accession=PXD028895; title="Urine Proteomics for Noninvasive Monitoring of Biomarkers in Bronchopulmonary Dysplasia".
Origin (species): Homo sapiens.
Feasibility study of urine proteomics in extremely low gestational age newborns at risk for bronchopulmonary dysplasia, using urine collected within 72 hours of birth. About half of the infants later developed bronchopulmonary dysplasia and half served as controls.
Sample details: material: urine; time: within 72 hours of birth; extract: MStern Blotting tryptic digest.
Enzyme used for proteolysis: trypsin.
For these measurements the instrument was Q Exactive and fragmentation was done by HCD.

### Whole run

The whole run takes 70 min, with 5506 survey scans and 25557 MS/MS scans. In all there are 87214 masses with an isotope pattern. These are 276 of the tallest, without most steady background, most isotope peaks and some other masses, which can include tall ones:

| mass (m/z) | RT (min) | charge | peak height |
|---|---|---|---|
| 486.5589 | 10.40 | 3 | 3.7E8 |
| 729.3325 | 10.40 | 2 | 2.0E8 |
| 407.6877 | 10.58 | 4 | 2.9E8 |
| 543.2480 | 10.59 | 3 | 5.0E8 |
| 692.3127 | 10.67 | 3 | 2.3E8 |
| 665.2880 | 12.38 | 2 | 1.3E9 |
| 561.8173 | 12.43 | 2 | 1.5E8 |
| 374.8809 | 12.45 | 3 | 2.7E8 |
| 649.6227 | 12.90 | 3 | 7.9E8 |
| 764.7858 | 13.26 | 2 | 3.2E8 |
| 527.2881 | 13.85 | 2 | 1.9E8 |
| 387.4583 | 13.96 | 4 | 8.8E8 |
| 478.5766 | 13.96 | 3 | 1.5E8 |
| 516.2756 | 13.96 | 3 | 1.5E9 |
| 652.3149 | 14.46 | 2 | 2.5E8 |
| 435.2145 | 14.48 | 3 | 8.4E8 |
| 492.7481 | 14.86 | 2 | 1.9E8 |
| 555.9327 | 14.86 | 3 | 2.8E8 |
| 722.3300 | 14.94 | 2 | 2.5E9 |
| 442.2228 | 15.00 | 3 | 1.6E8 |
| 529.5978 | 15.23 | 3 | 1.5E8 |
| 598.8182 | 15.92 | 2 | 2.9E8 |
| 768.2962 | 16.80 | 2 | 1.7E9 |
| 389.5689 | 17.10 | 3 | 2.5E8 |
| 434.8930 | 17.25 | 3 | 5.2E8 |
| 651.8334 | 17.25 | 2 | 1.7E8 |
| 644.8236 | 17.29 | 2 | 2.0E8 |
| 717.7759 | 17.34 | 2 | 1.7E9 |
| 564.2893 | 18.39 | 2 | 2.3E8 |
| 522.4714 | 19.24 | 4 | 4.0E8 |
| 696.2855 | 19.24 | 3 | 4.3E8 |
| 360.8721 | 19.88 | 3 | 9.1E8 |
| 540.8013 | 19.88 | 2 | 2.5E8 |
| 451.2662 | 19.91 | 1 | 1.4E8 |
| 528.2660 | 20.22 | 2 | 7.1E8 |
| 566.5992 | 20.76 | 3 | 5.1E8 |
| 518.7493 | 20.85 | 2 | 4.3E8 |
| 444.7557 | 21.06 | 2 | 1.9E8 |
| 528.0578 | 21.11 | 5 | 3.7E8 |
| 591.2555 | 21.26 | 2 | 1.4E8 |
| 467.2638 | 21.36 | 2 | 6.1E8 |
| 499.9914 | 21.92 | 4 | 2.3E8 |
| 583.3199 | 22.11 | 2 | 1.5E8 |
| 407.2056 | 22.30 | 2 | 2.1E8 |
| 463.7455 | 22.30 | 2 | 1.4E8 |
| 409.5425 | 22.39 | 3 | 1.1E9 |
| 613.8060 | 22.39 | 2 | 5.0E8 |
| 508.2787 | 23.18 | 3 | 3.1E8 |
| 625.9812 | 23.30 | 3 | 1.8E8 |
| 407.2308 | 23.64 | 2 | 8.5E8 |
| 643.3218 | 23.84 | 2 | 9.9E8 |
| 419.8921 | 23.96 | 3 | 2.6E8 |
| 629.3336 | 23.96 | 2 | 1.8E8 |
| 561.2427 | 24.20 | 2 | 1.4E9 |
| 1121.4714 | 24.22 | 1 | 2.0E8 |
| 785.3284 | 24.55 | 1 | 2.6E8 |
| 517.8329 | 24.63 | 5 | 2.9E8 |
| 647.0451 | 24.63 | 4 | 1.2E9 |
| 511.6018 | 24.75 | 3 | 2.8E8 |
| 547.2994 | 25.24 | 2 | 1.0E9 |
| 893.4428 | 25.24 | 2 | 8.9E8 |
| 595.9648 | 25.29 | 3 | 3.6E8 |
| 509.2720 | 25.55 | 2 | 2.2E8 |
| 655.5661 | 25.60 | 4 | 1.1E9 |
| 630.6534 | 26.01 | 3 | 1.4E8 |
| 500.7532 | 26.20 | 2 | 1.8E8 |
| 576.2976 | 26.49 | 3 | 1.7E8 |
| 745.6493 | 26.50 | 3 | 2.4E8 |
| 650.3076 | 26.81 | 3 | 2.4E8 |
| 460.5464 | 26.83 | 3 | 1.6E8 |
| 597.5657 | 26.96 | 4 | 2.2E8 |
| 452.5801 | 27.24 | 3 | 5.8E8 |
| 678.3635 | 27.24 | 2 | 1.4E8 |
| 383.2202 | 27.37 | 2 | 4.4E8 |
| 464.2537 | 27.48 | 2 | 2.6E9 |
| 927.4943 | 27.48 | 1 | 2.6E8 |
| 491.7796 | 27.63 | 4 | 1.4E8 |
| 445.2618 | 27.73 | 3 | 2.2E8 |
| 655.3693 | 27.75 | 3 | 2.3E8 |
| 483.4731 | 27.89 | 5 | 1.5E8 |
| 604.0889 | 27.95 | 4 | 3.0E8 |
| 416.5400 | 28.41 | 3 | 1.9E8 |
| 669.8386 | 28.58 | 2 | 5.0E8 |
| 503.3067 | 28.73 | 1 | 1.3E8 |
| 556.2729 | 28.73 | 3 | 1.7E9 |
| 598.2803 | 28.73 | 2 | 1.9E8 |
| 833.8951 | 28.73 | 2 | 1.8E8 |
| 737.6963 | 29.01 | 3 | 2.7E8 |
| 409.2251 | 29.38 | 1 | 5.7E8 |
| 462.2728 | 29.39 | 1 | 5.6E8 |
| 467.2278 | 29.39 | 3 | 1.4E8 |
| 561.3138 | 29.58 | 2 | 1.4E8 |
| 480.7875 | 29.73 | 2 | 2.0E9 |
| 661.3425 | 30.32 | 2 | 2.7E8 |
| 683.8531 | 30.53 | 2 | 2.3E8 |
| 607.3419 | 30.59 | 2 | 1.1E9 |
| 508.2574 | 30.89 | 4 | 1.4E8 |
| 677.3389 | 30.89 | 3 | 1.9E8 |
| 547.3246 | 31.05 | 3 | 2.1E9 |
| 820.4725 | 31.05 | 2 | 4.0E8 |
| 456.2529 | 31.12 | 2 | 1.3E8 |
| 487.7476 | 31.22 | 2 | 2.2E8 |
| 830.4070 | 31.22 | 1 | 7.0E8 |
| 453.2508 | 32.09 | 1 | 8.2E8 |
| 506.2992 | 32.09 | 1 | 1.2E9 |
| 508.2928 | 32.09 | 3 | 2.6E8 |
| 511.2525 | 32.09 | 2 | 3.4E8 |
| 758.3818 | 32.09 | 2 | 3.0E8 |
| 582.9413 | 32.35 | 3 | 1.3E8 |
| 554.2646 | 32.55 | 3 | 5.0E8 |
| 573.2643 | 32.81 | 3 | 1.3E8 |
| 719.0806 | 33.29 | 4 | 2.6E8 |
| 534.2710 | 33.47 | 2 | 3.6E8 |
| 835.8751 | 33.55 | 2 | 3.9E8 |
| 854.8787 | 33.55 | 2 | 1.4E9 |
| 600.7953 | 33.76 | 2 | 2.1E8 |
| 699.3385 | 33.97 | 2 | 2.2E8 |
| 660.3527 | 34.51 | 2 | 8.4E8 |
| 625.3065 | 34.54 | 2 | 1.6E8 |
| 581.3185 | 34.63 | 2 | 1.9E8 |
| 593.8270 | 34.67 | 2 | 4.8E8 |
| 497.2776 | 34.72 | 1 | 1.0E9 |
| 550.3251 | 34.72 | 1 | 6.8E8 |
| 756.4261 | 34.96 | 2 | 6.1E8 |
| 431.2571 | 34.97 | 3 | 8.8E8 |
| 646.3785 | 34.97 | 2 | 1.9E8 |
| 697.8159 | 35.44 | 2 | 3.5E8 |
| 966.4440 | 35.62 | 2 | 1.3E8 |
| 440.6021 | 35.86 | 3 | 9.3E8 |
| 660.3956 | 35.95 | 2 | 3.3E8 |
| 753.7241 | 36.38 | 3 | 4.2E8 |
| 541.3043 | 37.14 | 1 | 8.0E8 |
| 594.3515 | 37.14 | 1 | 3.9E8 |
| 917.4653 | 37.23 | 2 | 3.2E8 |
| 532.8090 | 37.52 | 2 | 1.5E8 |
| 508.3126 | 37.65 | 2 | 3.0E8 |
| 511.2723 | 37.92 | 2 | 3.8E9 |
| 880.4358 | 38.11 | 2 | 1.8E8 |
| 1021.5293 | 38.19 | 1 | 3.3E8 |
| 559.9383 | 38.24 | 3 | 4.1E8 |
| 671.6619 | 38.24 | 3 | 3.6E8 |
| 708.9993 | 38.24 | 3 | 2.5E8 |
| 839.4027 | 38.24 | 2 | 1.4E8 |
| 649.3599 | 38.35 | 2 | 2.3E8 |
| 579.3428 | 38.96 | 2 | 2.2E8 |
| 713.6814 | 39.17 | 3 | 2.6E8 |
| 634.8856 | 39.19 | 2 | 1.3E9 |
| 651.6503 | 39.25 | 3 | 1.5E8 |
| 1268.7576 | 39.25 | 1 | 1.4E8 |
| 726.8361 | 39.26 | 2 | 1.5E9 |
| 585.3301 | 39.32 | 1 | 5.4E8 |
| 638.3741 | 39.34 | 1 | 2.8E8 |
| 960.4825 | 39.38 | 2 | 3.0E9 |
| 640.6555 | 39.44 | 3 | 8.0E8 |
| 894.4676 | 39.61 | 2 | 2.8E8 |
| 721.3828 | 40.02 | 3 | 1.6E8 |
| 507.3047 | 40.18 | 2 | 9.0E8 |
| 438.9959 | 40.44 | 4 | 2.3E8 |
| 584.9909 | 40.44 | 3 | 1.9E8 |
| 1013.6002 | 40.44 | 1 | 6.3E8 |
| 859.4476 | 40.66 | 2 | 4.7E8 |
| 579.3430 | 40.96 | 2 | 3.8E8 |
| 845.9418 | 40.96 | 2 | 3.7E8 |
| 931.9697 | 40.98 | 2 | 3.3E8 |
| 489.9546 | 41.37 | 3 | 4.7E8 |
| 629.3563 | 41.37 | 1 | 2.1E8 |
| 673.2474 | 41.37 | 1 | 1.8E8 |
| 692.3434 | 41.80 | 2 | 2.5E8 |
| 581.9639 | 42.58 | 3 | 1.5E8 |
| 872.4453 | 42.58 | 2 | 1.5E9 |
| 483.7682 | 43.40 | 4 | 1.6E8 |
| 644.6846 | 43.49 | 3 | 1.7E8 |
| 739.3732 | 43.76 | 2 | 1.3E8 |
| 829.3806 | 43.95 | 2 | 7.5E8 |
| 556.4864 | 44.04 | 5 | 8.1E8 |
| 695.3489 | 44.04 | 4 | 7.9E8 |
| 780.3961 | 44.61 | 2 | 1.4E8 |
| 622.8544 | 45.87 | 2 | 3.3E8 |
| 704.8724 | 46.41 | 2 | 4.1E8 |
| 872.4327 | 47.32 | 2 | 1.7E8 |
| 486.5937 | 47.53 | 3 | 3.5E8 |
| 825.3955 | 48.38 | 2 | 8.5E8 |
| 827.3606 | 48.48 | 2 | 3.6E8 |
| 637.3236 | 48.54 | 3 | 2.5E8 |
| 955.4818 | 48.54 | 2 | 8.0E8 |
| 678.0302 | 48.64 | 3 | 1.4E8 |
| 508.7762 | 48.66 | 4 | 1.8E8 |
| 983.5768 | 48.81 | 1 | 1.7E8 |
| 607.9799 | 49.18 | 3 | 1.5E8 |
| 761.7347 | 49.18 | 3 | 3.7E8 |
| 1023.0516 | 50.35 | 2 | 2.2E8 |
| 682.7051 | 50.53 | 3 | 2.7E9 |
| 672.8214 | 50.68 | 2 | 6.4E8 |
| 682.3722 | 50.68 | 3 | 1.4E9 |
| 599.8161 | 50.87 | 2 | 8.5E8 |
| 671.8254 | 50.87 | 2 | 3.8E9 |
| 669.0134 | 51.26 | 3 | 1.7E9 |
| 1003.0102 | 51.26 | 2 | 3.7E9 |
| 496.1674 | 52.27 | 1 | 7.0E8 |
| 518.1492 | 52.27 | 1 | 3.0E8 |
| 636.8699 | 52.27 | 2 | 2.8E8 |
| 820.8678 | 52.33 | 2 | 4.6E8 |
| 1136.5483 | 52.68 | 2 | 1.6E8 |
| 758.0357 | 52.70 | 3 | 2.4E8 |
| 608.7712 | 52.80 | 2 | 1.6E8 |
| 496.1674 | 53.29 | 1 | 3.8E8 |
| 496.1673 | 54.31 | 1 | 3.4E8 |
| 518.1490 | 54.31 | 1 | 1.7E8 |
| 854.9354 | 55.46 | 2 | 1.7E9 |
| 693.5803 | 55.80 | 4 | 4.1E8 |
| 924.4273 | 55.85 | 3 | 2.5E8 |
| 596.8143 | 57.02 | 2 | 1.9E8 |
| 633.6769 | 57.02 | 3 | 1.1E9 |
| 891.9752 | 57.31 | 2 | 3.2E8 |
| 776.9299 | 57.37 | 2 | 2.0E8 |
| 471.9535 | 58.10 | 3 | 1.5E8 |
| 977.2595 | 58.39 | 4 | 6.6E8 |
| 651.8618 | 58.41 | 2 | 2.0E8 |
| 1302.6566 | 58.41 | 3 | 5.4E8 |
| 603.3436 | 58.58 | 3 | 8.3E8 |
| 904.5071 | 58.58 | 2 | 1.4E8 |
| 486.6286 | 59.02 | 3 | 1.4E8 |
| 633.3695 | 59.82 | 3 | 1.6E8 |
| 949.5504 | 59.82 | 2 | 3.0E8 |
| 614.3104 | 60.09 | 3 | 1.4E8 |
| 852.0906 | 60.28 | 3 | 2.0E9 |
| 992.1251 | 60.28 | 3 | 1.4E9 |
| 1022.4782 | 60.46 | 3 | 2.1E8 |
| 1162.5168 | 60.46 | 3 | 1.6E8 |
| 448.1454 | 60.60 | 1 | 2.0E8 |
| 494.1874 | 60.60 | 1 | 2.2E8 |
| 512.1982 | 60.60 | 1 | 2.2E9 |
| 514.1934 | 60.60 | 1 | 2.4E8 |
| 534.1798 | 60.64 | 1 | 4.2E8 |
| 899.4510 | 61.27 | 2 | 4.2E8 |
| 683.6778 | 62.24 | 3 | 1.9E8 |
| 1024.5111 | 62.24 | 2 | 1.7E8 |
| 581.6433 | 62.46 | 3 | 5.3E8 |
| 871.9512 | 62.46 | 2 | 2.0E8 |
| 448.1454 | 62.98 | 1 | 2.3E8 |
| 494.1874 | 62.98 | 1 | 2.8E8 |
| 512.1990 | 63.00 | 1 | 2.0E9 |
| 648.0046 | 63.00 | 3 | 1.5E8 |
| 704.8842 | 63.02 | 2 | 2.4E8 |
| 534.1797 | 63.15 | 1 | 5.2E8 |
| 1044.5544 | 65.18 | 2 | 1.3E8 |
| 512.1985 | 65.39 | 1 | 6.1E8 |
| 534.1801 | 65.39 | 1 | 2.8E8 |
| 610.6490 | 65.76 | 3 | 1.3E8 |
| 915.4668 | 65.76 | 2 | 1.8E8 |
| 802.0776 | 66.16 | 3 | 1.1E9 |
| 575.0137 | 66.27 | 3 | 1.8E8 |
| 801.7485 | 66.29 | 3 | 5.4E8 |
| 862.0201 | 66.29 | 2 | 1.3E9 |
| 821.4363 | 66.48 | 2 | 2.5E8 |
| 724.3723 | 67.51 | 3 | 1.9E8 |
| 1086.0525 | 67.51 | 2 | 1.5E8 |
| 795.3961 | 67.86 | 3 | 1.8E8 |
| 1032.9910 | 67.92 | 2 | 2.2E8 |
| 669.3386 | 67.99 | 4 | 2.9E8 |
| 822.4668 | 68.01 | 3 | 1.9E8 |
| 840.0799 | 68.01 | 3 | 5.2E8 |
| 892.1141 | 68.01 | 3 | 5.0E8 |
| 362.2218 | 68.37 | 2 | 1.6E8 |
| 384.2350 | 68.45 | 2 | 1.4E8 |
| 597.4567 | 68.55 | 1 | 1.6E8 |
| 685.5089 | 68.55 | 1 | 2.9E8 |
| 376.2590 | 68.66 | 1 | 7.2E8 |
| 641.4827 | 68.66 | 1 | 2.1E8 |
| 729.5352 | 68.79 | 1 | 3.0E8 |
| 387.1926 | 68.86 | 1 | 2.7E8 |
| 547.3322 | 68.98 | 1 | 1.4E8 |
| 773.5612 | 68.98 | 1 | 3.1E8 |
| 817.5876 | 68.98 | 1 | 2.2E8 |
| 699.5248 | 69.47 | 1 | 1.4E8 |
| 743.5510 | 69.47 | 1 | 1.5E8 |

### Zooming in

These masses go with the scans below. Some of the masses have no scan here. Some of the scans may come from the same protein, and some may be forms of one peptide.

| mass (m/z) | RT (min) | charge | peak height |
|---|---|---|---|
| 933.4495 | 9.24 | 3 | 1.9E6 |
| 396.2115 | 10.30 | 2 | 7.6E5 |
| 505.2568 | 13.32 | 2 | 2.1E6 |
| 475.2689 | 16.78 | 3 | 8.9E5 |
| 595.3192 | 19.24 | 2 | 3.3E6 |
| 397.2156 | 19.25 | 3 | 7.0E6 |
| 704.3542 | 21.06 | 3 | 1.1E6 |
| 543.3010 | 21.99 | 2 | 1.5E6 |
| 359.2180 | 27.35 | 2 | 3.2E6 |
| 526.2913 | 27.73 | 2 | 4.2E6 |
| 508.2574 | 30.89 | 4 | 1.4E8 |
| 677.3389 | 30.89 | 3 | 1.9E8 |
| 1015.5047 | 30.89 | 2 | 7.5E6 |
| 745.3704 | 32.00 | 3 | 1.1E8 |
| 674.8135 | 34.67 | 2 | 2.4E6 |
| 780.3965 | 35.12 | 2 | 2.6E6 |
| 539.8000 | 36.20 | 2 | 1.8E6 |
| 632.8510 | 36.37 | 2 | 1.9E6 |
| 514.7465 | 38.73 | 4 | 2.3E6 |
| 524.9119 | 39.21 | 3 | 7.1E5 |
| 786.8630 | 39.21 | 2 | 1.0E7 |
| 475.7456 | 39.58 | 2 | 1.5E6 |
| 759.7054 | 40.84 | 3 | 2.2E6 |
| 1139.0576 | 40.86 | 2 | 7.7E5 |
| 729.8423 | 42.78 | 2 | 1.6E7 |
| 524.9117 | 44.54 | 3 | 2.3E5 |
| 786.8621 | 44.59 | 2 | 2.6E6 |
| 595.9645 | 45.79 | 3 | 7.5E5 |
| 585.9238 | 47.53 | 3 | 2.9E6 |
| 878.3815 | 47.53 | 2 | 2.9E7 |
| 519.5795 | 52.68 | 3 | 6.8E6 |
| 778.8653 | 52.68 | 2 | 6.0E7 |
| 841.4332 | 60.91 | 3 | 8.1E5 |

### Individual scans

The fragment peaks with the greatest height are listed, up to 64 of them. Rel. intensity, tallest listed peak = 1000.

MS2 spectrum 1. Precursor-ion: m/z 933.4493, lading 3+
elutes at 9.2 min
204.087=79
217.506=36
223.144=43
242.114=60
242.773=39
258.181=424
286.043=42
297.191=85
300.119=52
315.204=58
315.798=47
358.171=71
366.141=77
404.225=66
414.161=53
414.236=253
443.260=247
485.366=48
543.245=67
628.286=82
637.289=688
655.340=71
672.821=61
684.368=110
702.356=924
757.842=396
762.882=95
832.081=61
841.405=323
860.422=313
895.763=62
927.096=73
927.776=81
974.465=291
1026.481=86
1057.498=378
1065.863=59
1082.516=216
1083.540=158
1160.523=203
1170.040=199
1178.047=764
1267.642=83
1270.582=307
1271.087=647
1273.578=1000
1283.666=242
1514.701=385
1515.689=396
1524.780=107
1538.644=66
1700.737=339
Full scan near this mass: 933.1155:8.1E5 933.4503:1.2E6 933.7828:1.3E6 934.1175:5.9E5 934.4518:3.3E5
Top candidate: no confident match

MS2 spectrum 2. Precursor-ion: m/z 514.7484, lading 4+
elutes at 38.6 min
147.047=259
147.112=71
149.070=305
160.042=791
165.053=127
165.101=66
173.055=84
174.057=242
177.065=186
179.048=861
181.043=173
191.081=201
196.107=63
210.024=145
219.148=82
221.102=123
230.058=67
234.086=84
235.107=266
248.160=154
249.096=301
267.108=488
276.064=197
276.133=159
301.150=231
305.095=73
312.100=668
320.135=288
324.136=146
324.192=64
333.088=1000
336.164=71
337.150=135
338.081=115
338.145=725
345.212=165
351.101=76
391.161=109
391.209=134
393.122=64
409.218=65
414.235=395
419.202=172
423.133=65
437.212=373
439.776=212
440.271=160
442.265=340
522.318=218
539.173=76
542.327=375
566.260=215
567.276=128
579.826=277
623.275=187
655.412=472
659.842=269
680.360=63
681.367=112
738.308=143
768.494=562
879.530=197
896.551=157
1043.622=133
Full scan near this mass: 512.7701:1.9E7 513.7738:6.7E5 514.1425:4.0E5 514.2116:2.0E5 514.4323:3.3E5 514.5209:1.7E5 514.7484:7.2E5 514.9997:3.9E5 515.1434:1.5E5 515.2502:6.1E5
Top candidate: EHAVEGDC[+57.0215]DFQLLKLD[-18.0106]GK - 0.85
Source protein: Alpha-2-HS-glycoprotein (AHSG, P02765)
Ions assigned:
  147.11 y1
  173.06 internal GD
  249.10 b2-H2O
  267.11 b2
  276.06 internal DC[+57.0215]
  276.13 internal FQ
  301.15 y3
  320.14 b3-H2O
  338.15 b3
  391.16 internal DFQ
  409.22 a4
  414.24 y4
  419.20 b4-H2O
  423.13 internal C[+57.0215]DF
  437.21 b4
  439.78 y8-H2O^2
  440.27 y8-NH3^2
  522.32 y9^2
  542.33 y5
  566.26 b5
  579.83 y10^2
  623.28 b6
  655.41 y6
  659.84 y11^2
  738.31 b7
  768.49 y7
  879.53 y8-NH3
  896.55 y8
  1043.62 y9

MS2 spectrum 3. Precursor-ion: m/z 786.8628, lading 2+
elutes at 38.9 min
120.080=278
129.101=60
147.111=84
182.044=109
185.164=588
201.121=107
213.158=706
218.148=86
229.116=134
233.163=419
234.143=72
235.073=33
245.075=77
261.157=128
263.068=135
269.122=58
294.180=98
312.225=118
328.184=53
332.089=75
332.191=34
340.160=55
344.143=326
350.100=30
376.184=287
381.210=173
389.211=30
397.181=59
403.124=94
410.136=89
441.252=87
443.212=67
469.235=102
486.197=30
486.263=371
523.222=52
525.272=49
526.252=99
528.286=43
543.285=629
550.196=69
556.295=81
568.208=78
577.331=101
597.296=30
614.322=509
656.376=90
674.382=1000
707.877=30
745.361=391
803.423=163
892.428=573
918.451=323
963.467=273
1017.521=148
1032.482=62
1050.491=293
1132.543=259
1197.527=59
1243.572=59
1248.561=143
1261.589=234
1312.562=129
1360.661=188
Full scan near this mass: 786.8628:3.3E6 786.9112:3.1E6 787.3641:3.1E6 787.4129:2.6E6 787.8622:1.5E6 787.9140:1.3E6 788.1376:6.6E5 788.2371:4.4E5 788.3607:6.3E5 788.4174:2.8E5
Top candidate: LFDM[+15.9949]SAFMAGPGNAK - 0.99
Source protein: Dystroglycan 1 (DAG1, Q14118)
Ions assigned:
  120.08 imm F
  129.10 y1-H2O
  147.11 y1
  201.12 y2-NH3
  218.15 y2
  233.16 a2
  235.07 internal M[+15.9949]S
  261.16 b2
  263.07 internal DM[+15.9949]
  269.12 internal PGN
  332.09 internal DM[+15.9949]S-H2O
  332.19 y3
  340.16 internal PGNA
  350.10 internal DM[+15.9949]S
  376.18 b3
  389.21 y4
  410.14 internal FDM[+15.9949]
  469.24 y5-NH3
  486.26 y5
  523.22 b4
  526.25 y6-NH3
  543.29 y6
  597.30 y7-NH3
  614.32 y7
  745.36 y8
  892.43 y9
  963.47 y10
  1032.48 y11-H2O
  1050.49 y11
  1197.53 y12
  1248.56 y13-CH4SO
  1312.56 y13
Likely co-fragmented peptide: IVVEDVDEPPVFSK, 2+, precursor 786.91. Ions: b2 213.16, y2 234.14, b3 312.23, y3 381.21, b5 556.30, y5 577.33, y6 674.38, y7 803.42, y8 918.45, y9 1017.52, y10 1132.54, y11 1261.59, y12 1360.66

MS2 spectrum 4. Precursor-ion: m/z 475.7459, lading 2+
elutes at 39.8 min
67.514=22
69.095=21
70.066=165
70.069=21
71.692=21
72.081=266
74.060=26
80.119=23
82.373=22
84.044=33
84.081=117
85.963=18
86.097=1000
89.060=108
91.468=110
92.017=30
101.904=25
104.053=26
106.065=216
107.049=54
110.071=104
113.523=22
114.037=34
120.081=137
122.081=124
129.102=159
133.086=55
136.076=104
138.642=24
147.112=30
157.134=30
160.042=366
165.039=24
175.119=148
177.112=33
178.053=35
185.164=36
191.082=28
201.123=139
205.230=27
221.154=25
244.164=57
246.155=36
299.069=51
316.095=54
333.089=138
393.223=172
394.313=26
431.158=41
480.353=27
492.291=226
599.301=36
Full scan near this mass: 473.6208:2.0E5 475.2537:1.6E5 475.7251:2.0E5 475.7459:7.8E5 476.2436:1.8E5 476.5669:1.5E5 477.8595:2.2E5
Top candidate: no confident match

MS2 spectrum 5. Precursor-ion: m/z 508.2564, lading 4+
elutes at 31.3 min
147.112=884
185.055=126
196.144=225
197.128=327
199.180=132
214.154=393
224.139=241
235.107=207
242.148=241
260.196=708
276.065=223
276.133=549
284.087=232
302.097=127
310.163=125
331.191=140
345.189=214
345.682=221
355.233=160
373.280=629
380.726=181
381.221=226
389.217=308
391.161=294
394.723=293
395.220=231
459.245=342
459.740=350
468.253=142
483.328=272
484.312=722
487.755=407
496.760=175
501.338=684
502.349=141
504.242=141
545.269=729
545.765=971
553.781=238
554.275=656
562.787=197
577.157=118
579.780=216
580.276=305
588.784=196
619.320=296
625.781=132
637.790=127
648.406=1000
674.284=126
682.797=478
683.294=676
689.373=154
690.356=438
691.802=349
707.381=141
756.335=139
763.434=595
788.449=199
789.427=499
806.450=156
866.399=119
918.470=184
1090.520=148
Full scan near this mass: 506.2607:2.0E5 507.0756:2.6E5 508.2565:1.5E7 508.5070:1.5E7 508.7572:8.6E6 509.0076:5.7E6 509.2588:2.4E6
Top candidate: QLKEHAVEGDC[+57.0215]DFQLLK - 0.99
Source protein: Alpha-2-HS-glycoprotein (AHSG, P02765)
Ions assigned:
  147.11 y1
  214.15 a2
  224.14 b2-H2O
  242.15 b2
  260.20 y2
  276.07 internal DC[+57.0215]
  276.13 internal FQ
  284.09 internal EGD-H2O
  302.10 internal EGD
  310.16 b5-NH3^2
  345.19 b6-H2O^2
  345.68 b6-NH3^2
  355.23 internal QLL
  373.28 y3
  389.22 internal FQL
  391.16 internal DFQ
  394.72 b7-H2O^2
  395.22 b7-NH3^2
  459.25 b8-H2O^2
  459.74 b8-NH3^2
  468.25 b8^2
  483.33 y4-H2O
  484.31 y4-NH3
  487.76 b9-H2O^2
  496.76 b9^2
  501.34 y4
  504.24 internal DFQL
  545.27 b10-H2O^2
  545.77 b10-NH3^2
  554.28 b10^2
  619.32 b5-NH3
  625.78 b11-NH3^2
  648.41 y5
  682.80 b12-H2O^2
  683.29 b12-NH3^2
  689.37 b6-H2O
  690.36 b6-NH3
  691.80 b12^2
  707.38 b6
  756.34 b13-H2O^2
  763.43 y6
  789.43 b7-NH3
  806.45 b7
  918.47 b8-NH3
  1090.52 b10-NH3

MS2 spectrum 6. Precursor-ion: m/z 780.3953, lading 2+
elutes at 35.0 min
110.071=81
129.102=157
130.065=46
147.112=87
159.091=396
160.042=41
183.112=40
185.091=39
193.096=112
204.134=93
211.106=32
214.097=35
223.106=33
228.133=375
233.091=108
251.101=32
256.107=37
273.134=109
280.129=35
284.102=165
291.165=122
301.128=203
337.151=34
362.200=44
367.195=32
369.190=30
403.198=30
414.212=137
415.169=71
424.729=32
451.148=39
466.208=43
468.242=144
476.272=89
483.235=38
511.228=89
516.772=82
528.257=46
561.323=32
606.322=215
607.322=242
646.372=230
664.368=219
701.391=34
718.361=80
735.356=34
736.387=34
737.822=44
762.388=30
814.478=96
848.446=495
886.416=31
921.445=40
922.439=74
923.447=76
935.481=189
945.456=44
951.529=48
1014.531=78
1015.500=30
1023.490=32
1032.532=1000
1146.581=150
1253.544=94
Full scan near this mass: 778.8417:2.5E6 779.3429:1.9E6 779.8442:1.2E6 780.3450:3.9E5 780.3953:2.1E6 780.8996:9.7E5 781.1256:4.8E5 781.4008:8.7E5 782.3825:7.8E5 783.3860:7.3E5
Top candidate: LNWNPSPSPVTGYK - 0.99
Source protein: Collagen alpha-1(XII) chain (COL12A1, Q99715)
Ions assigned:
  129.10 y1-H2O
  147.11 y1
  159.09 imm W
  185.09 internal PS
  211.11 b2-NH3
  228.13 b2
  273.13 internal NW-CO
  301.13 internal NW
  367.20 y3
  414.21 b3
  415.17 internal NWN
  424.73 y8^2
  468.24 y4
  511.23 b4-NH3
  516.77 y10^2
  528.26 b4
  664.37 y6
  848.45 y8
  935.48 y9
  1014.53 y10-H2O
  1015.50 y10-NH3
  1032.53 y10
  1146.58 y11

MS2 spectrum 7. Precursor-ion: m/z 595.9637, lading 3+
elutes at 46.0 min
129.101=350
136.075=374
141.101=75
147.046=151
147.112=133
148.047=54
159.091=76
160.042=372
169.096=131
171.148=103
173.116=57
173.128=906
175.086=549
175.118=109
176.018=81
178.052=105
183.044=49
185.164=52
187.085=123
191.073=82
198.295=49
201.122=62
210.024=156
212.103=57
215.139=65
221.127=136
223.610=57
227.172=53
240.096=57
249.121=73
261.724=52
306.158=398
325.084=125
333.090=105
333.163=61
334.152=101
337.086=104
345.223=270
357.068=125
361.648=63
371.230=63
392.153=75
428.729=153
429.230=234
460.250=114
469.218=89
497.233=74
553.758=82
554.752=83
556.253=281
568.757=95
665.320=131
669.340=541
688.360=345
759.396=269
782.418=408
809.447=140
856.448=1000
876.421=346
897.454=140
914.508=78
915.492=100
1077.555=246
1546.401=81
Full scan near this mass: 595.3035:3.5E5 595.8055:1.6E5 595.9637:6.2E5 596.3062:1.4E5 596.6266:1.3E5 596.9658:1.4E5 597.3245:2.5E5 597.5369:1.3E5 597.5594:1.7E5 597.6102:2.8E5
Top candidate: VNGMDISNVPHNYAVR - 0.85
Source protein: E3 ubiquitin-protein ligase LNX (LNX1, Q8TBB1)
Ions assigned:
  136.08 imm Y
  173.12 y3^2
  175.12 y1
  345.22 y3
  428.73 y7^2
  759.40 y6
  856.45 y7

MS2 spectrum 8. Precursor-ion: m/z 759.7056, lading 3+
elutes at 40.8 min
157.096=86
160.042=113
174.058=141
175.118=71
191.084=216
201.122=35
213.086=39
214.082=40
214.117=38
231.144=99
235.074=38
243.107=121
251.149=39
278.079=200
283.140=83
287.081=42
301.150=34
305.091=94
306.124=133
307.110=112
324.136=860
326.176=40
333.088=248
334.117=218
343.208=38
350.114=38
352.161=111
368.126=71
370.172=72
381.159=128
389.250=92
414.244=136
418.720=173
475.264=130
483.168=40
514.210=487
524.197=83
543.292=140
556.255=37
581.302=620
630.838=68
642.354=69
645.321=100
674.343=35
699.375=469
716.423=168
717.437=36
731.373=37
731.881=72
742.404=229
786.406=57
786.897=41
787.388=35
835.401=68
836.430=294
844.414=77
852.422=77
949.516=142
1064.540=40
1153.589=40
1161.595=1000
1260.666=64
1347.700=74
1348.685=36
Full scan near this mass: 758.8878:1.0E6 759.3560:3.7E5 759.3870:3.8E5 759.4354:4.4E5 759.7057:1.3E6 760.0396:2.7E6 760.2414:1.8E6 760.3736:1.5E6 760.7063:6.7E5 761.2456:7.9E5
Top candidate: [+43.0058]-LGC[+57.0215]SLNQNSVPDIHGVEAPAR - 0.85
Source protein: Dystroglycan 1 (DAG1, Q14118)
Ions assigned:
  157.10 b1
  175.12 y1
  201.12 internal SL
  213.09 internal PD
  214.12 b2
  243.11 internal NQ
  251.15 internal IH
  283.14 internal NSV-H2O
  287.08 internal GC[+57.0215]S-H2O
  301.15 internal NSV
  305.09 internal GC[+57.0215]S
  343.21 y3
  414.24 y4
  418.72 y8^2
  475.26 y9^2
  543.29 y5
  556.26 b5-H2O
  581.30 y11^2
  630.84 y12^2
  642.35 y6
  699.38 y7
  731.37 y14^2
  836.43 y8
  852.42 y16^2
  949.52 y9
  1064.54 y10
  1161.60 y11
  1260.67 y12
  1347.70 y13

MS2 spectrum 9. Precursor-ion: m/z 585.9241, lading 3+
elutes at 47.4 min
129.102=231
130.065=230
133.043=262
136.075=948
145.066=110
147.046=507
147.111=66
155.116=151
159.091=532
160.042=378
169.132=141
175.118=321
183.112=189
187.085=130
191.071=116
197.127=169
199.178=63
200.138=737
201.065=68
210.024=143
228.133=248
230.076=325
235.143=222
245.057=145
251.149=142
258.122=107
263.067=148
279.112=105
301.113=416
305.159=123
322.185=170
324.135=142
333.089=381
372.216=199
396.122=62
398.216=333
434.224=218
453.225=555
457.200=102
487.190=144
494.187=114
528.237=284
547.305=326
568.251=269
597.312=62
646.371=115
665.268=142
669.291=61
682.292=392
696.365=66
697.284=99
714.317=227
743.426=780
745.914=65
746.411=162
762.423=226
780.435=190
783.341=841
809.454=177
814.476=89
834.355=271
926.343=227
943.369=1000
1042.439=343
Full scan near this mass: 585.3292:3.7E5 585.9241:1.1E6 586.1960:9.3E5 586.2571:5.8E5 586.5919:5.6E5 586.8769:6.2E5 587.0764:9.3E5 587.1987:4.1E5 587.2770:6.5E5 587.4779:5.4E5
Top candidate: NINDAWVC[+57.0215]TNDMFR - 0.99
Source protein: Nuclear transport factor 2 (NUTF2, P61970)
Ions assigned:
  133.04 imm C(cam)
  159.09 imm W
  175.12 y1
  200.14 a2
  228.13 b2
  230.08 internal ND
  258.12 internal AW
  279.11 internal MF
  301.11 internal NDA
  305.16 y2-NH3
  322.19 y2
  453.23 y3
  457.20 b4
  487.19 internal NDAW
  528.24 b5
  568.25 y4
  665.27 y5-NH3
  682.29 y5
  697.28 b6-NH3
  714.32 b6
  783.34 y6
  926.34 y7-NH3
  943.37 y7
  1042.44 y8

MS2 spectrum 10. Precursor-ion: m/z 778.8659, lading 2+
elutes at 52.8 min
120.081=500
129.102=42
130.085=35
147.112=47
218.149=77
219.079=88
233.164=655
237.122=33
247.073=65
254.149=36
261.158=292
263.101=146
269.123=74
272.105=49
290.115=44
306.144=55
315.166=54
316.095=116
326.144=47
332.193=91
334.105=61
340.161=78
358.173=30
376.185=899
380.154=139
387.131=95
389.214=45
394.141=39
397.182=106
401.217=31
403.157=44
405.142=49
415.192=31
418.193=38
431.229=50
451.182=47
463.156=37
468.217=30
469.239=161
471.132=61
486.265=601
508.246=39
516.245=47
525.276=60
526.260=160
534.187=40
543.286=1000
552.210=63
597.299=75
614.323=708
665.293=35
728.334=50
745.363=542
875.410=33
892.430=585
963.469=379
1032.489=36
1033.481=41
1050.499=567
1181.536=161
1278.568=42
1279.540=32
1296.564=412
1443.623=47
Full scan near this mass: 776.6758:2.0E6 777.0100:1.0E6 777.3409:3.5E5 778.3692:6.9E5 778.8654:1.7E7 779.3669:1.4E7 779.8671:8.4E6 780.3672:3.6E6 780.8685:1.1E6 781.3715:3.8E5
Compared with scan 3, this peptide measures about 15.99 Da lighter. Recurring here: scan 3's y4, y5, y6, y7, y8, y9, y10 and y11. Moved by the same mass: scan 3's y12 to 1181.54, y13 to 1296.56.
Top candidate: LFDMSAFMAGPGNAK - 0.99
Source protein: Dystroglycan 1 (DAG1, Q14118)
Ions assigned:
  120.08 imm F
  129.10 y1-H2O
  130.09 y1-NH3
  147.11 y1
  218.15 y2
  219.08 internal MS
  233.16 a2
  247.07 internal DM
  261.16 b2
  263.10 internal FD
  269.12 internal PGN
  272.11 internal MSA-H2O
  290.12 internal MSA
  306.14 internal SAF
  315.17 y3-NH3
  316.10 internal DMS-H2O
  326.14 internal GPGN
  332.19 y3
  334.11 internal DMS
  340.16 internal PGNA
  358.17 b3-H2O
  376.19 b3
  389.21 y4
  394.14 internal FDM
  405.14 internal DMSA
  469.24 y5-NH3
  486.27 y5
  526.26 y6-NH3
  543.29 y6
  597.30 y7-NH3
  614.32 y7
  665.29 b6
  728.33 y8-NH3
  745.36 y8
  875.41 y9-NH3
  892.43 y9
  963.47 y10
  1032.49 y11-H2O
  1033.48 y11-NH3
  1050.50 y11
  1181.54 y12
  1279.54 y13-NH3
  1296.56 y13
  1443.62 y14

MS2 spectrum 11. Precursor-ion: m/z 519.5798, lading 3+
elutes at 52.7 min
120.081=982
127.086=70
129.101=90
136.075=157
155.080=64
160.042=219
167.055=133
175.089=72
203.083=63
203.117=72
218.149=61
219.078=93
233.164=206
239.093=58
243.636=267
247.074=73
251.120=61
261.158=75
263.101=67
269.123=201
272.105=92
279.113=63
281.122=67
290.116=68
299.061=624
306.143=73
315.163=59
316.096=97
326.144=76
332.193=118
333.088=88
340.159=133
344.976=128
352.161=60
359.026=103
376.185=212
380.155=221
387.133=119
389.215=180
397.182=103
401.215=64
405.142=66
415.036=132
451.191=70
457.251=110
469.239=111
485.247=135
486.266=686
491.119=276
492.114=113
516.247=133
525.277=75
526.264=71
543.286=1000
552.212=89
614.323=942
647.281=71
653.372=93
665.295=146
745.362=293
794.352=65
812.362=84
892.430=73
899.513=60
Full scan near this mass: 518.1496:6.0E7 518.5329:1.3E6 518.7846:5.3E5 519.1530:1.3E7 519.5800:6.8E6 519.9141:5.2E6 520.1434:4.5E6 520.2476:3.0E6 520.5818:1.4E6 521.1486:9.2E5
Same neutral mass as scan 10, in a different charge state and at about the same time. Shared peaks include scan 10's y2, y3, y4, y5, y6, y7, y8 and y9.
Top candidate: LFDMSAFMAGPGNAK - 0.99
Source protein: Dystroglycan 1 (DAG1, Q14118)
Ions assigned:
  120.08 imm F
  127.09 internal GP-CO
  129.10 y1-H2O
  155.08 internal GP
  175.09 internal MA-CO
  203.08 internal MA
  218.15 y2
  219.08 internal MS
  233.16 a2
  243.64 y5^2
  247.07 internal DM
  251.12 internal FM-CO
  261.16 b2
  263.10 internal FD
  269.12 internal PGN
  272.11 internal MSA-H2O
  279.11 internal FM
  290.12 internal MSA
  306.14 internal SAF
  315.16 y3-NH3
  326.14 internal GPGN
  332.19 y3
  340.16 internal PGNA
  376.19 b3
  389.22 y4
  405.14 internal DMSA
  469.24 y5-NH3
  486.27 y5
  526.26 y6-NH3
  543.29 y6
  614.32 y7
  647.28 b6-H2O
  665.30 b6
  745.36 y8
  794.35 b7-H2O
  812.36 b7
  892.43 y9

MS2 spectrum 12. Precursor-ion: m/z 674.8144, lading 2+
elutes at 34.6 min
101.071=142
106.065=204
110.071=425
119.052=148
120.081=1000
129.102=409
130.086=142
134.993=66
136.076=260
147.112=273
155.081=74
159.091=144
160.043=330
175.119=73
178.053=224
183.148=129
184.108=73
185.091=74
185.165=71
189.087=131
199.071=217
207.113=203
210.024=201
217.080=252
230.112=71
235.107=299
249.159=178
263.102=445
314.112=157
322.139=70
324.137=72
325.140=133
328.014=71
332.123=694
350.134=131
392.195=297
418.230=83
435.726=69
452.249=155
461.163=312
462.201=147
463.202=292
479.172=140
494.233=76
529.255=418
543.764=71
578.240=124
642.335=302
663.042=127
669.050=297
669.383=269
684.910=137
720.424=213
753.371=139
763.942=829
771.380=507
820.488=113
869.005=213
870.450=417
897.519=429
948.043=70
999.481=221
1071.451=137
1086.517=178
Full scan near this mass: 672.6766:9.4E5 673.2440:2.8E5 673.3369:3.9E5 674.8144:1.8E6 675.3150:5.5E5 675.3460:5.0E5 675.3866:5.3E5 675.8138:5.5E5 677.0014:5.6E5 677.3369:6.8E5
Top candidate: [+27.9949]-SFSEVELHNMK - 0.75 / S[+27.9949]FSEVELHNMK - 0.10
The fragments leave the site open.
Source protein: Dystroglycan 1 (DAG1, Q14118)
Ions assigned for the first candidate:
  110.07 imm H
  120.08 imm F
  129.10 y1-H2O
  130.09 y1-NH3
  147.11 y1
  189.09 internal SE-CO
  199.07 internal SE-H2O
  217.08 internal SE
  235.11 a2
  263.10 b2
  322.14 a3
  332.12 b3-H2O
  350.13 b3
  392.20 y3
  435.73 y7^2
  461.16 b4-H2O
  479.17 b4
  494.23 internal ELHN
  529.26 y4
  543.76 y9^2
  578.24 b5
  642.34 y5
  753.37 y6-H2O
  771.38 y6
  870.45 y7
  999.48 y8
  1086.52 y9

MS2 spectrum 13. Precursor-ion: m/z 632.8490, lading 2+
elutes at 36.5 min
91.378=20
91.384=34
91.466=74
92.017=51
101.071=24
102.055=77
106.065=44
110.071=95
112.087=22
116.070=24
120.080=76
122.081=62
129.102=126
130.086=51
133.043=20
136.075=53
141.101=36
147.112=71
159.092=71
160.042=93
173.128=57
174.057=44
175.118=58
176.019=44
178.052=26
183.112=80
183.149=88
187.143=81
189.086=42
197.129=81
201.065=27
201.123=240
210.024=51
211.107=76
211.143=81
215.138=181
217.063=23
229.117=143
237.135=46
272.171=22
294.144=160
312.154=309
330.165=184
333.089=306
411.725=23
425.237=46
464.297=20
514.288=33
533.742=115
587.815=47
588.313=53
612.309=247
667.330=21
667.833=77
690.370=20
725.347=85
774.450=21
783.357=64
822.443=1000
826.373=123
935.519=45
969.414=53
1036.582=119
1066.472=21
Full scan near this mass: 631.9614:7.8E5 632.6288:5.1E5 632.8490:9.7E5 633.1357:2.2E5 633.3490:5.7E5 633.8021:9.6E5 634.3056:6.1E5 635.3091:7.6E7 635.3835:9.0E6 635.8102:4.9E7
Top candidate: EVTLPLPRPQD - 0.75
Source protein: Collagen alpha-1(XII) chain (COL12A1, Q99715), if the peptide is right
Ions assigned:
  101.07 imm Q
  102.06 a1
  112.09 imm R-NH3
  183.15 internal LP-CO
  187.14 internal TL-CO
  197.13 internal TL-H2O
  201.12 a2
  211.11 b2-H2O
  211.14 internal LP
  215.14 internal TL
  229.12 b2
  312.15 b3-H2O
  330.17 b3
  411.73 y7^2
  425.24 b4-H2O
  464.30 internal PLPR
  612.31 y5
  822.44 y7
  935.52 y8
  1036.58 y9

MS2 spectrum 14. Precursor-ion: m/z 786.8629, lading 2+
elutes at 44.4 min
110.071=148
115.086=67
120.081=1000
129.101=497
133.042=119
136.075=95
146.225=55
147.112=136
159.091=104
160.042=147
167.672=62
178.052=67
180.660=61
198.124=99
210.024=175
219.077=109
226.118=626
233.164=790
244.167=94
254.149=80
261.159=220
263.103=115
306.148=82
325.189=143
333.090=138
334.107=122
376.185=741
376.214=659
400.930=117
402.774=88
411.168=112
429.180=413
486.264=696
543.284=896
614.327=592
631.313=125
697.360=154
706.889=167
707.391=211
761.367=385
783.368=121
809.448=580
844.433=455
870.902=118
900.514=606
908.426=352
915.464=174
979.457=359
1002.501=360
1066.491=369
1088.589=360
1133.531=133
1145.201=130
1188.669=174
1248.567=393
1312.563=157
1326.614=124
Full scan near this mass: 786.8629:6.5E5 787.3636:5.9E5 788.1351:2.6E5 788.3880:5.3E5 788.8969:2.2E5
Same precursor as scan 3, but 6 min later. A modification may sit on another residue here, which would move the fragments between the two sites. The peaks in common include that scan's b2, b3, y1, y5, y6, y7 and y13.
Top candidate: LFDMSAFM[+15.9949]AGPGNAK - 0.99
Source protein: Dystroglycan 1 (DAG1, Q14118)
Ions assigned:
  120.08 imm F
  129.10 y1-H2O
  147.11 y1
  219.08 internal MS
  226.12 internal AGP
  233.16 a2
  261.16 b2
  263.10 internal FD
  334.11 internal DMS
  376.19 b3
  486.26 y5
  543.28 y6
  614.33 y7
  697.36 y8-CH4SO
  761.37 y8
  844.43 y9-CH4SO
  908.43 y9
  915.46 y10-CH4SO
  979.46 y10
  1002.50 y11-CH4SO
  1066.49 y11
  1133.53 y12-CH4SO
  1248.57 y13-CH4SO
  1312.56 y13

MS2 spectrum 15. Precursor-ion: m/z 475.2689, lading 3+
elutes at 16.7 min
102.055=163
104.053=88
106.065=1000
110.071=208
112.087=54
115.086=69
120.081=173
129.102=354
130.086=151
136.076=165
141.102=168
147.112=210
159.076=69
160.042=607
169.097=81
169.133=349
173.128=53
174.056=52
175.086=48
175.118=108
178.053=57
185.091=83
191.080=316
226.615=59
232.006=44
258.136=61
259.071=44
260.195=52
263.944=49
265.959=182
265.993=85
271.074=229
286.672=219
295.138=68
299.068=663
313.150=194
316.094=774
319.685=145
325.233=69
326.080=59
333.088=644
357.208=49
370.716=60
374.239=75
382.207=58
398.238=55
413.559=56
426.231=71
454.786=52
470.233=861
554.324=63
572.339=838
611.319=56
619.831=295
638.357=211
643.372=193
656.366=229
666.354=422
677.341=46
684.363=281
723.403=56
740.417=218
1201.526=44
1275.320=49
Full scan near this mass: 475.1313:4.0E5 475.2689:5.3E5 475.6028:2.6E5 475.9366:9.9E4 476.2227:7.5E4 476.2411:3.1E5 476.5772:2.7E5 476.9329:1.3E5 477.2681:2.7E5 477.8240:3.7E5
Top candidate: ETTRPVPAPTNLK - 0.99
Source protein: Collagen alpha-1(XII) chain (COL12A1, Q99715)
Ions assigned:
  102.06 a1
  112.09 imm R-NH3
  129.10 y1-H2O
  130.09 y1-NH3
  147.11 y1
  260.20 y2
  286.67 y5^2
  295.14 internal PTN-H2O
  313.15 internal PTN
  357.21 y3-NH3
  370.72 y7^2
  374.24 y3
  382.21 b7-H2O^2
  426.23 internal PTNL
  470.23 b4-H2O
  554.32 y5-H2O
  572.34 y5
  643.37 y6
  656.37 a6
  666.35 b6-H2O
  684.36 b6
  723.40 y7-NH3
  740.42 y7

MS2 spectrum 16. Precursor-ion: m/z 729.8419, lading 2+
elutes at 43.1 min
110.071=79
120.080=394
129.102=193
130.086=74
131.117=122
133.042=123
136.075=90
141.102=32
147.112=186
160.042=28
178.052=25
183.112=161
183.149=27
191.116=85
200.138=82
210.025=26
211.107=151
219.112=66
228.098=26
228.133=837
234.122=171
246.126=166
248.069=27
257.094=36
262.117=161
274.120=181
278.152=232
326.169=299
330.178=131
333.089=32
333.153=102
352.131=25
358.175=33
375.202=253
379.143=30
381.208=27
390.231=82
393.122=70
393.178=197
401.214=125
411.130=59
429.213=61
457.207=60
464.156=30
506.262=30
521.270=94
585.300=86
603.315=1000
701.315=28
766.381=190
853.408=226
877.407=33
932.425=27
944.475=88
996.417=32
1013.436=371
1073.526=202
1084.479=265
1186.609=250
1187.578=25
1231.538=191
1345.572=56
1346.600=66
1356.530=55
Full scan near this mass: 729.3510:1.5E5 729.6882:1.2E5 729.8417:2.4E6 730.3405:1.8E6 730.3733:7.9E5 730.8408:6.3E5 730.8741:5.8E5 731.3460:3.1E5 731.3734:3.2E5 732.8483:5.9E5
Top candidate: INFAC[+57.0215]SYPLDMK - 0.99
Source protein: Uromodulin (UMOD, P07911)
Ions assigned:
  120.08 imm F
  129.10 y1-H2O
  130.09 y1-NH3
  133.04 imm C(cam)
  136.08 imm Y
  147.11 y1
  191.12 internal FA-CO
  200.14 a2
  211.11 b2-NH3
  219.11 internal FA
  228.13 b2
  234.12 internal NF-CO
  248.07 internal C[+57.0215]S
  262.12 internal NF
  278.15 y2
  326.17 internal PLD
  333.15 internal NFA
  358.18 b3-NH3
  375.20 b3
  379.14 internal FAC[+57.0215]
  393.12 internal C[+57.0215]SY-H2O
  393.18 y3
  411.13 internal C[+57.0215]SY
  429.21 b4-NH3
  457.21 internal PLDM
  506.26 y4
  585.30 y5-H2O
  603.32 y5
  766.38 y6
  853.41 y7
  996.42 y8-NH3
  1013.44 y8
  1084.48 y9
  1231.54 y10
  1345.57 y11

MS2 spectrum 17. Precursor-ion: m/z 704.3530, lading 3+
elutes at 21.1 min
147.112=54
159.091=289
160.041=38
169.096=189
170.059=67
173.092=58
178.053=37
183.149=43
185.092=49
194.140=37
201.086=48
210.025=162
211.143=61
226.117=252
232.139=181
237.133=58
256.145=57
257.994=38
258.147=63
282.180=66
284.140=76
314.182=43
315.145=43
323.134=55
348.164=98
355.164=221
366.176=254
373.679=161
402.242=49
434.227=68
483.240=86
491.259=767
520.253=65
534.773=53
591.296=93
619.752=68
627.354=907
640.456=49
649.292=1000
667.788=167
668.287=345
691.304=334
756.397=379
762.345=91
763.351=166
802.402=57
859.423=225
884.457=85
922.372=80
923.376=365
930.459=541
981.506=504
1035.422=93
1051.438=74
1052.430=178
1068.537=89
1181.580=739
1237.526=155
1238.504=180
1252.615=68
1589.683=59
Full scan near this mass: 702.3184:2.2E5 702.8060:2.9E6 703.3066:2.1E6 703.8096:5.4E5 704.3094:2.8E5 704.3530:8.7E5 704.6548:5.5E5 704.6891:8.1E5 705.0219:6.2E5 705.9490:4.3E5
Top candidate: GERGFPGERGSPGAQ[+0.9840]GLQGPR - 0.65
Source protein: Collagen alpha-1(II) chain (COL2A1, P02458), if the peptide is right
Ions assigned:
  226.12 internal PGA
  314.18 y6^2
  491.26 y10^2
  534.77 y11^2
  627.35 y6
  756.40 y7
  762.35 b16-H2O^2
  884.46 y9
  981.51 y10
  1068.54 y11

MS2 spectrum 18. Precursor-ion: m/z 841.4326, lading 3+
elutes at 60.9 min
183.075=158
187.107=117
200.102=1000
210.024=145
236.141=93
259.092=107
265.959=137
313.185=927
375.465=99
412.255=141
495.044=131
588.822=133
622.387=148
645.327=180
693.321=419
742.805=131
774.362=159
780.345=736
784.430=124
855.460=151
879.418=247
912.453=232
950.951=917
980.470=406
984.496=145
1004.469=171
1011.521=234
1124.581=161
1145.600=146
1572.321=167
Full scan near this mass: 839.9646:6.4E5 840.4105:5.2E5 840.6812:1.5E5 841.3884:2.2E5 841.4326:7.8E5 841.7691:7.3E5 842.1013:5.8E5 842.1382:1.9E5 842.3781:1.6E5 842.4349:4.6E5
Top candidate: AQLVPLPPSTYVEFTVSGTDCVAK - 0.90
Source protein: Alpha-2-HS-glycoprotein (AHSG, P02765)
Ions assigned:
  183.08 b2-NH3
  187.11 internal VS
  200.10 b2
  313.19 b3
  412.26 b4
  622.39 b6
  693.32 y7
  780.35 y8
  879.42 y9
  950.95 y18^2
  980.47 y10

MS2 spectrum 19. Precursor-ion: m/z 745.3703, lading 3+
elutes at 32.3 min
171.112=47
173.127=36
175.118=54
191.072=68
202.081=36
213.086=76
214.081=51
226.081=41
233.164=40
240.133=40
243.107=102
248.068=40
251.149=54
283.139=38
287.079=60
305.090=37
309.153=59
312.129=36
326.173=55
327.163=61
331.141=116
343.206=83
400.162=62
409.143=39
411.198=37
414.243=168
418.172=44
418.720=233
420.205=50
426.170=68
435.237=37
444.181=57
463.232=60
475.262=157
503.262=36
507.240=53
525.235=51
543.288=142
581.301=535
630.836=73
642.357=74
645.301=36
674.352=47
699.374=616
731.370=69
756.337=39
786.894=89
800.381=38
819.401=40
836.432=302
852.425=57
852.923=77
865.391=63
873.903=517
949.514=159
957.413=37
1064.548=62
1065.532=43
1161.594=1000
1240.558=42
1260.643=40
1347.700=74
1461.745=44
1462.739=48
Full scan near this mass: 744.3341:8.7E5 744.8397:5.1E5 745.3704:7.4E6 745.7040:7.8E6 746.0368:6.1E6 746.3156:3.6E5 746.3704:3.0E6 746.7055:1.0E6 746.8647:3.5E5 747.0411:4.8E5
Compared with scan 8, the neutral mass is about 43.01 Da lighter. Recurring here: that scan's y9^2, y10, y11, y11^2, y12^2, y13, y14^2 and y16^2. Shifted by that mass: that scan's b2 to 171.11.
Top candidate: LGC[+57.0215]SLNQNSVPDIHGVEAPAR - 0.99
Source protein: Dystroglycan 1 (DAG1, Q14118)
Ions assigned:
  171.11 b2
  175.12 y1
  202.08 internal NS
  213.09 internal PD
  240.13 internal APA
  243.11 internal NQ
  248.07 internal C[+57.0215]S
  251.15 internal IH
  287.08 internal GC[+57.0215]S-H2O
  305.09 internal GC[+57.0215]S
  331.14 b3
  343.21 y3
  400.16 b4-H2O
  414.24 y4
  418.17 b4
  418.72 y8^2
  444.18 internal NQNS
  475.26 y9^2
  543.29 y5
  581.30 y11^2
  630.84 y12^2
  642.36 y6
  645.30 b6
  674.35 y13^2
  699.37 y7
  731.37 y14^2
  756.34 b7-NH3
  786.89 y15-NH3^2
  819.40 y8-NH3
  836.43 y8
  852.43 y16^2
  852.92 y16^2 isotope
  949.51 y9
  957.41 b9-NH3
  1064.55 y10
  1161.59 y11
  1347.70 y13
  1461.75 y14
  1462.74 y14 isotope

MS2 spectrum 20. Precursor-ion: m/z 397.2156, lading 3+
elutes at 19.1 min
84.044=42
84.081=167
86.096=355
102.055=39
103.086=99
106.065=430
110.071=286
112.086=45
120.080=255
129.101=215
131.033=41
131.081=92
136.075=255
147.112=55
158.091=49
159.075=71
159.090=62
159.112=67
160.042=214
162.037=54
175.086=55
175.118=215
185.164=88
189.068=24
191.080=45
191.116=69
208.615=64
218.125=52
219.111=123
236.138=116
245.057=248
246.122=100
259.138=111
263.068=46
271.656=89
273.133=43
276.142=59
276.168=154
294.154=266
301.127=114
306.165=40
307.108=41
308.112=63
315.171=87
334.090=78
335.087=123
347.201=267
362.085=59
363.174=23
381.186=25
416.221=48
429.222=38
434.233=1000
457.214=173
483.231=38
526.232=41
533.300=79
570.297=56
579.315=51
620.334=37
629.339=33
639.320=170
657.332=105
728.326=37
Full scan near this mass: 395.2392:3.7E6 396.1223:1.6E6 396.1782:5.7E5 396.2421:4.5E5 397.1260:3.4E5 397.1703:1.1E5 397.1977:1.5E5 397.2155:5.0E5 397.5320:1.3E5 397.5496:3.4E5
Top candidate: GVHYISVSATR - 0.99
Source protein: Dystroglycan 1 (DAG1, Q14118)
Ions assigned:
  86.10 imm L/I
  110.07 imm H
  112.09 imm R-NH3
  129.10 a2
  131.08 internal SA-CO
  136.08 imm Y
  158.09 y1-NH3
  159.08 internal SA
  175.12 y1
  208.62 y4-H2O^2
  259.14 y2-NH3
  273.13 internal HY-CO
  276.14 b3-H2O
  276.17 y2
  294.15 b3
  301.13 internal HY
  347.20 y3
  416.22 y4-H2O
  429.22 a4
  434.23 y4
  457.21 b4
  533.30 y5
  570.30 b5
  620.33 y6
  629.34 a6
  639.32 b6-H2O
  657.33 b6

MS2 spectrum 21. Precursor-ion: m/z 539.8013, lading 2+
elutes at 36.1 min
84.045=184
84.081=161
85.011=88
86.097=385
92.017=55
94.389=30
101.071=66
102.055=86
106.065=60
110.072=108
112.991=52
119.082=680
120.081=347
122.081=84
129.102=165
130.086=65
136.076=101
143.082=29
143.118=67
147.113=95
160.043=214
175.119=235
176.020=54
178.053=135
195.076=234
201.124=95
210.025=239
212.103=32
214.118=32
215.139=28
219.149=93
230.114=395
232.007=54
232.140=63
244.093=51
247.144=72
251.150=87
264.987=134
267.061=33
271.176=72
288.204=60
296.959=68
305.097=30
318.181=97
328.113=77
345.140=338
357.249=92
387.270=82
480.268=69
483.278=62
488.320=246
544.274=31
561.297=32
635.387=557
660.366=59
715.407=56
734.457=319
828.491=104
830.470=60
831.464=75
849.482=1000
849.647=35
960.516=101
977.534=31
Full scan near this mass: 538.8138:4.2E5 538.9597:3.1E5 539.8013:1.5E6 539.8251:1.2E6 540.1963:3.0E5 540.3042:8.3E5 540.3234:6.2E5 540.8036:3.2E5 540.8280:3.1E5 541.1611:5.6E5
Top candidate: TQDVFTVIR - 0.90
Source protein: Glutamyl aminopeptidase (ENPEP, Q07075)
Ions assigned:
  84.05 imm Q-NH3
  86.10 imm L/I
  101.07 imm Q
  120.08 imm F
  175.12 y1
  201.12 internal TV
  212.10 b2-H2O
  219.15 internal VF-CO
  230.11 b2
  244.09 internal QD
  247.14 internal VF
  271.18 y2-NH3
  288.20 y2
  328.11 b3-NH3
  345.14 b3
  387.27 y3
  480.27 y8-H2O^2
  488.32 y4
  635.39 y5
  734.46 y6
  831.46 y7-H2O
  849.48 y7
  960.52 y8-NH3
  977.53 y8

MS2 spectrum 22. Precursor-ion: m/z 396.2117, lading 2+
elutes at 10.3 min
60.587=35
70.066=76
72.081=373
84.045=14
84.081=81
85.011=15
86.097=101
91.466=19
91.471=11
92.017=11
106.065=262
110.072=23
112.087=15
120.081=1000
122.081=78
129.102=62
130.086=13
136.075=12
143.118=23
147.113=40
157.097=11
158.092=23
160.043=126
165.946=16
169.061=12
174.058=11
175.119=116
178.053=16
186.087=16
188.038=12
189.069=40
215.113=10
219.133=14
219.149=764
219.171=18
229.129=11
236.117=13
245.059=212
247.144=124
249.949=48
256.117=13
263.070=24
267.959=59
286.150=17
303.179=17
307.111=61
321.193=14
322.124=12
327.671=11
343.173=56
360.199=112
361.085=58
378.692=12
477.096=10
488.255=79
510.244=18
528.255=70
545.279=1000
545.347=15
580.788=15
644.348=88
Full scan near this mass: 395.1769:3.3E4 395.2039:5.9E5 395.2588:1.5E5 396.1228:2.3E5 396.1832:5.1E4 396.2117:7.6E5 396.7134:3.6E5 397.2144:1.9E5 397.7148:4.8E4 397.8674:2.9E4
Top candidate: FVGQGGAR - 0.99
Source protein: Uromodulin (UMOD, P07911)
Ions assigned:
  72.08 imm V
  84.05 imm Q-NH3
  112.09 imm R-NH3
  120.08 imm F
  129.10 internal VG-CO
  157.10 internal VG
  158.09 y1-NH3
  175.12 y1
  186.09 internal GQ
  219.15 a2
  236.12 y5-NH3^2
  247.14 b2
  303.18 y3
  343.17 y4-NH3
  360.20 y4
  488.26 y5
  528.26 b6-H2O
  545.28 y6
  644.35 y7

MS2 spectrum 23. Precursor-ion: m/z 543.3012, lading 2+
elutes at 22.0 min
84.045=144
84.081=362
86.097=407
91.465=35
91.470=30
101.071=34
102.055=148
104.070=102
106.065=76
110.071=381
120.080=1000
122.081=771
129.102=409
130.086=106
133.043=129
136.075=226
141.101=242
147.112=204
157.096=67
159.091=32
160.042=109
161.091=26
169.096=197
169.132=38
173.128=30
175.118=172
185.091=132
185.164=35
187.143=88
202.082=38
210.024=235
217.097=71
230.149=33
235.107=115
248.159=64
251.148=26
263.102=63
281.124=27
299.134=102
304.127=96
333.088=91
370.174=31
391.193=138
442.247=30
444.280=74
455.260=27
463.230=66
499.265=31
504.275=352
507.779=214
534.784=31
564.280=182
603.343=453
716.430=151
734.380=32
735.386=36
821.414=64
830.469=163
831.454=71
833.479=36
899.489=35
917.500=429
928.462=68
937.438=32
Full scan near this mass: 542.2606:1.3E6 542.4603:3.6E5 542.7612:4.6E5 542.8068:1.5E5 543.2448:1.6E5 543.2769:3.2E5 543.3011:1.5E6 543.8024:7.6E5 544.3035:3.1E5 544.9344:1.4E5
Top candidate: APSNLVISER - 0.99
Source protein: Collagen alpha-1(XII) chain (COL12A1, Q99715)
Ions assigned:
  84.05 imm E-H2O
  86.10 imm L/I
  102.06 imm E
  141.10 a2
  169.10 b2
  175.12 y1
  281.12 internal PSN-H2O
  299.13 internal PSN
  370.17 b4
  391.19 y3
  499.27 y9-NH3^2
  504.28 y4
  507.78 y9^2
  534.78 precursor-NH3^2
  603.34 y5
  716.43 y6
  830.47 y7
  899.49 y8-H2O
  917.50 y8

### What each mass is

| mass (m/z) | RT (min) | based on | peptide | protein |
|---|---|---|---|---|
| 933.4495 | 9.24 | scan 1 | not assigned | - |
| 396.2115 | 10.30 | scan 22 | FVGQGGAR | UMOD |
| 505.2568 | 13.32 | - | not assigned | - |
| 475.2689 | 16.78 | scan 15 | ETTRPVPAPTNLK | COL12A1 |
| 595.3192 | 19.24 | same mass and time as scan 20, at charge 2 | GVHYISVSATR | DAG1 |
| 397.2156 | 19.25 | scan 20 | GVHYISVSATR | DAG1 |
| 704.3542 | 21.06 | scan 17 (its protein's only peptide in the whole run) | GERGFPGERGSPGAQ[+0.9840]GLQGPR (uncertain) | COL2A1, if the peptide is right (rests on one peptide) |
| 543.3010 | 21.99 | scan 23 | APSNLVISER | COL12A1 |
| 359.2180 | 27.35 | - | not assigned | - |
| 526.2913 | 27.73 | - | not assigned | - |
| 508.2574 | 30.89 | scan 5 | QLKEHAVEGDC[+57.0215]DFQLLK | AHSG |
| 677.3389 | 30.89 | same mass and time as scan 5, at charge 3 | QLKEHAVEGDC[+57.0215]DFQLLK | AHSG |
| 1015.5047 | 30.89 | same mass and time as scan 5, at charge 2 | QLKEHAVEGDC[+57.0215]DFQLLK | AHSG |
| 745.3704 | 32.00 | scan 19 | LGC[+57.0215]SLNQNSVPDIHGVEAPAR | DAG1 |
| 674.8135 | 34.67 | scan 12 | [+27.9949]-SFSEVELHNMK (site uncertain) | DAG1 |
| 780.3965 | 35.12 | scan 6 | LNWNPSPSPVTGYK | COL12A1 |
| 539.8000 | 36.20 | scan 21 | TQDVFTVIR | ENPEP |
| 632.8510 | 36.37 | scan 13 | EVTLPLPRPQD (uncertain) | COL12A1, if the peptide is right |
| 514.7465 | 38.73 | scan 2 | EHAVEGDC[+57.0215]DFQLLKLD[-18.0106]GK | AHSG |
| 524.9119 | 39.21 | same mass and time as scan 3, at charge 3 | LFDM[+15.9949]SAFMAGPGNAK | DAG1 |
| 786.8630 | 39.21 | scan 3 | LFDM[+15.9949]SAFMAGPGNAK | DAG1 |
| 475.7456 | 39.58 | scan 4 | not assigned | - |
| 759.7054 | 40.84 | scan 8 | [+43.0058]-LGC[+57.0215]SLNQNSVPDIHGVEAPAR | DAG1 |
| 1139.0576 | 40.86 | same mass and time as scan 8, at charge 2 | [+43.0058]-LGC[+57.0215]SLNQNSVPDIHGVEAPAR | DAG1 |
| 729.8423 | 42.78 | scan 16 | INFAC[+57.0215]SYPLDMK | UMOD |
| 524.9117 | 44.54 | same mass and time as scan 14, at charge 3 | LFDMSAFM[+15.9949]AGPGNAK | DAG1 |
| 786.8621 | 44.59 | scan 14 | LFDMSAFM[+15.9949]AGPGNAK | DAG1 |
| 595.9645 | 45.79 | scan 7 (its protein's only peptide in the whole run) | VNGMDISNVPHNYAVR | LNX1 (rests on one peptide) |
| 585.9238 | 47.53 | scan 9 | NINDAWVC[+57.0215]TNDMFR | NUTF2 |
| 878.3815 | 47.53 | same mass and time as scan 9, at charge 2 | NINDAWVC[+57.0215]TNDMFR | NUTF2 |
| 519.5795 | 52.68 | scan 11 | LFDMSAFMAGPGNAK | DAG1 |
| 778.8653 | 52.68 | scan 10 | LFDMSAFMAGPGNAK | DAG1 |
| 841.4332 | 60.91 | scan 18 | AQLVPLPPSTYVEFTVSGTDCVAK | AHSG |

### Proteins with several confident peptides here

- Scans 2, 5 and 18: 3 peptides of Alpha-2-HS-glycoprotein (AHSG, P02765). These scans cover residues 104-124 and 188-211 of its 367 residues.
- Scans 3, 8, 10, 11, 12, 14, 19 and 20: 4 peptides of Dystroglycan 1 (DAG1, Q14118). These scans cover residues 127-137, 216-226, 235-249 and 262-282 of its 895 residues.
- Scans 6, 15 and 23: 3 peptides of Collagen alpha-1(XII) chain (COL12A1, Q99715). These scans cover residues 352-365, 1387-1396 and 1650-1662 of its 3063 residues. Scan 13 may belong here too.
- Scans 16 and 22: 2 peptides of Uromodulin (UMOD, P07911). These scans cover residues 205-212 and 421-432 of its 640 residues.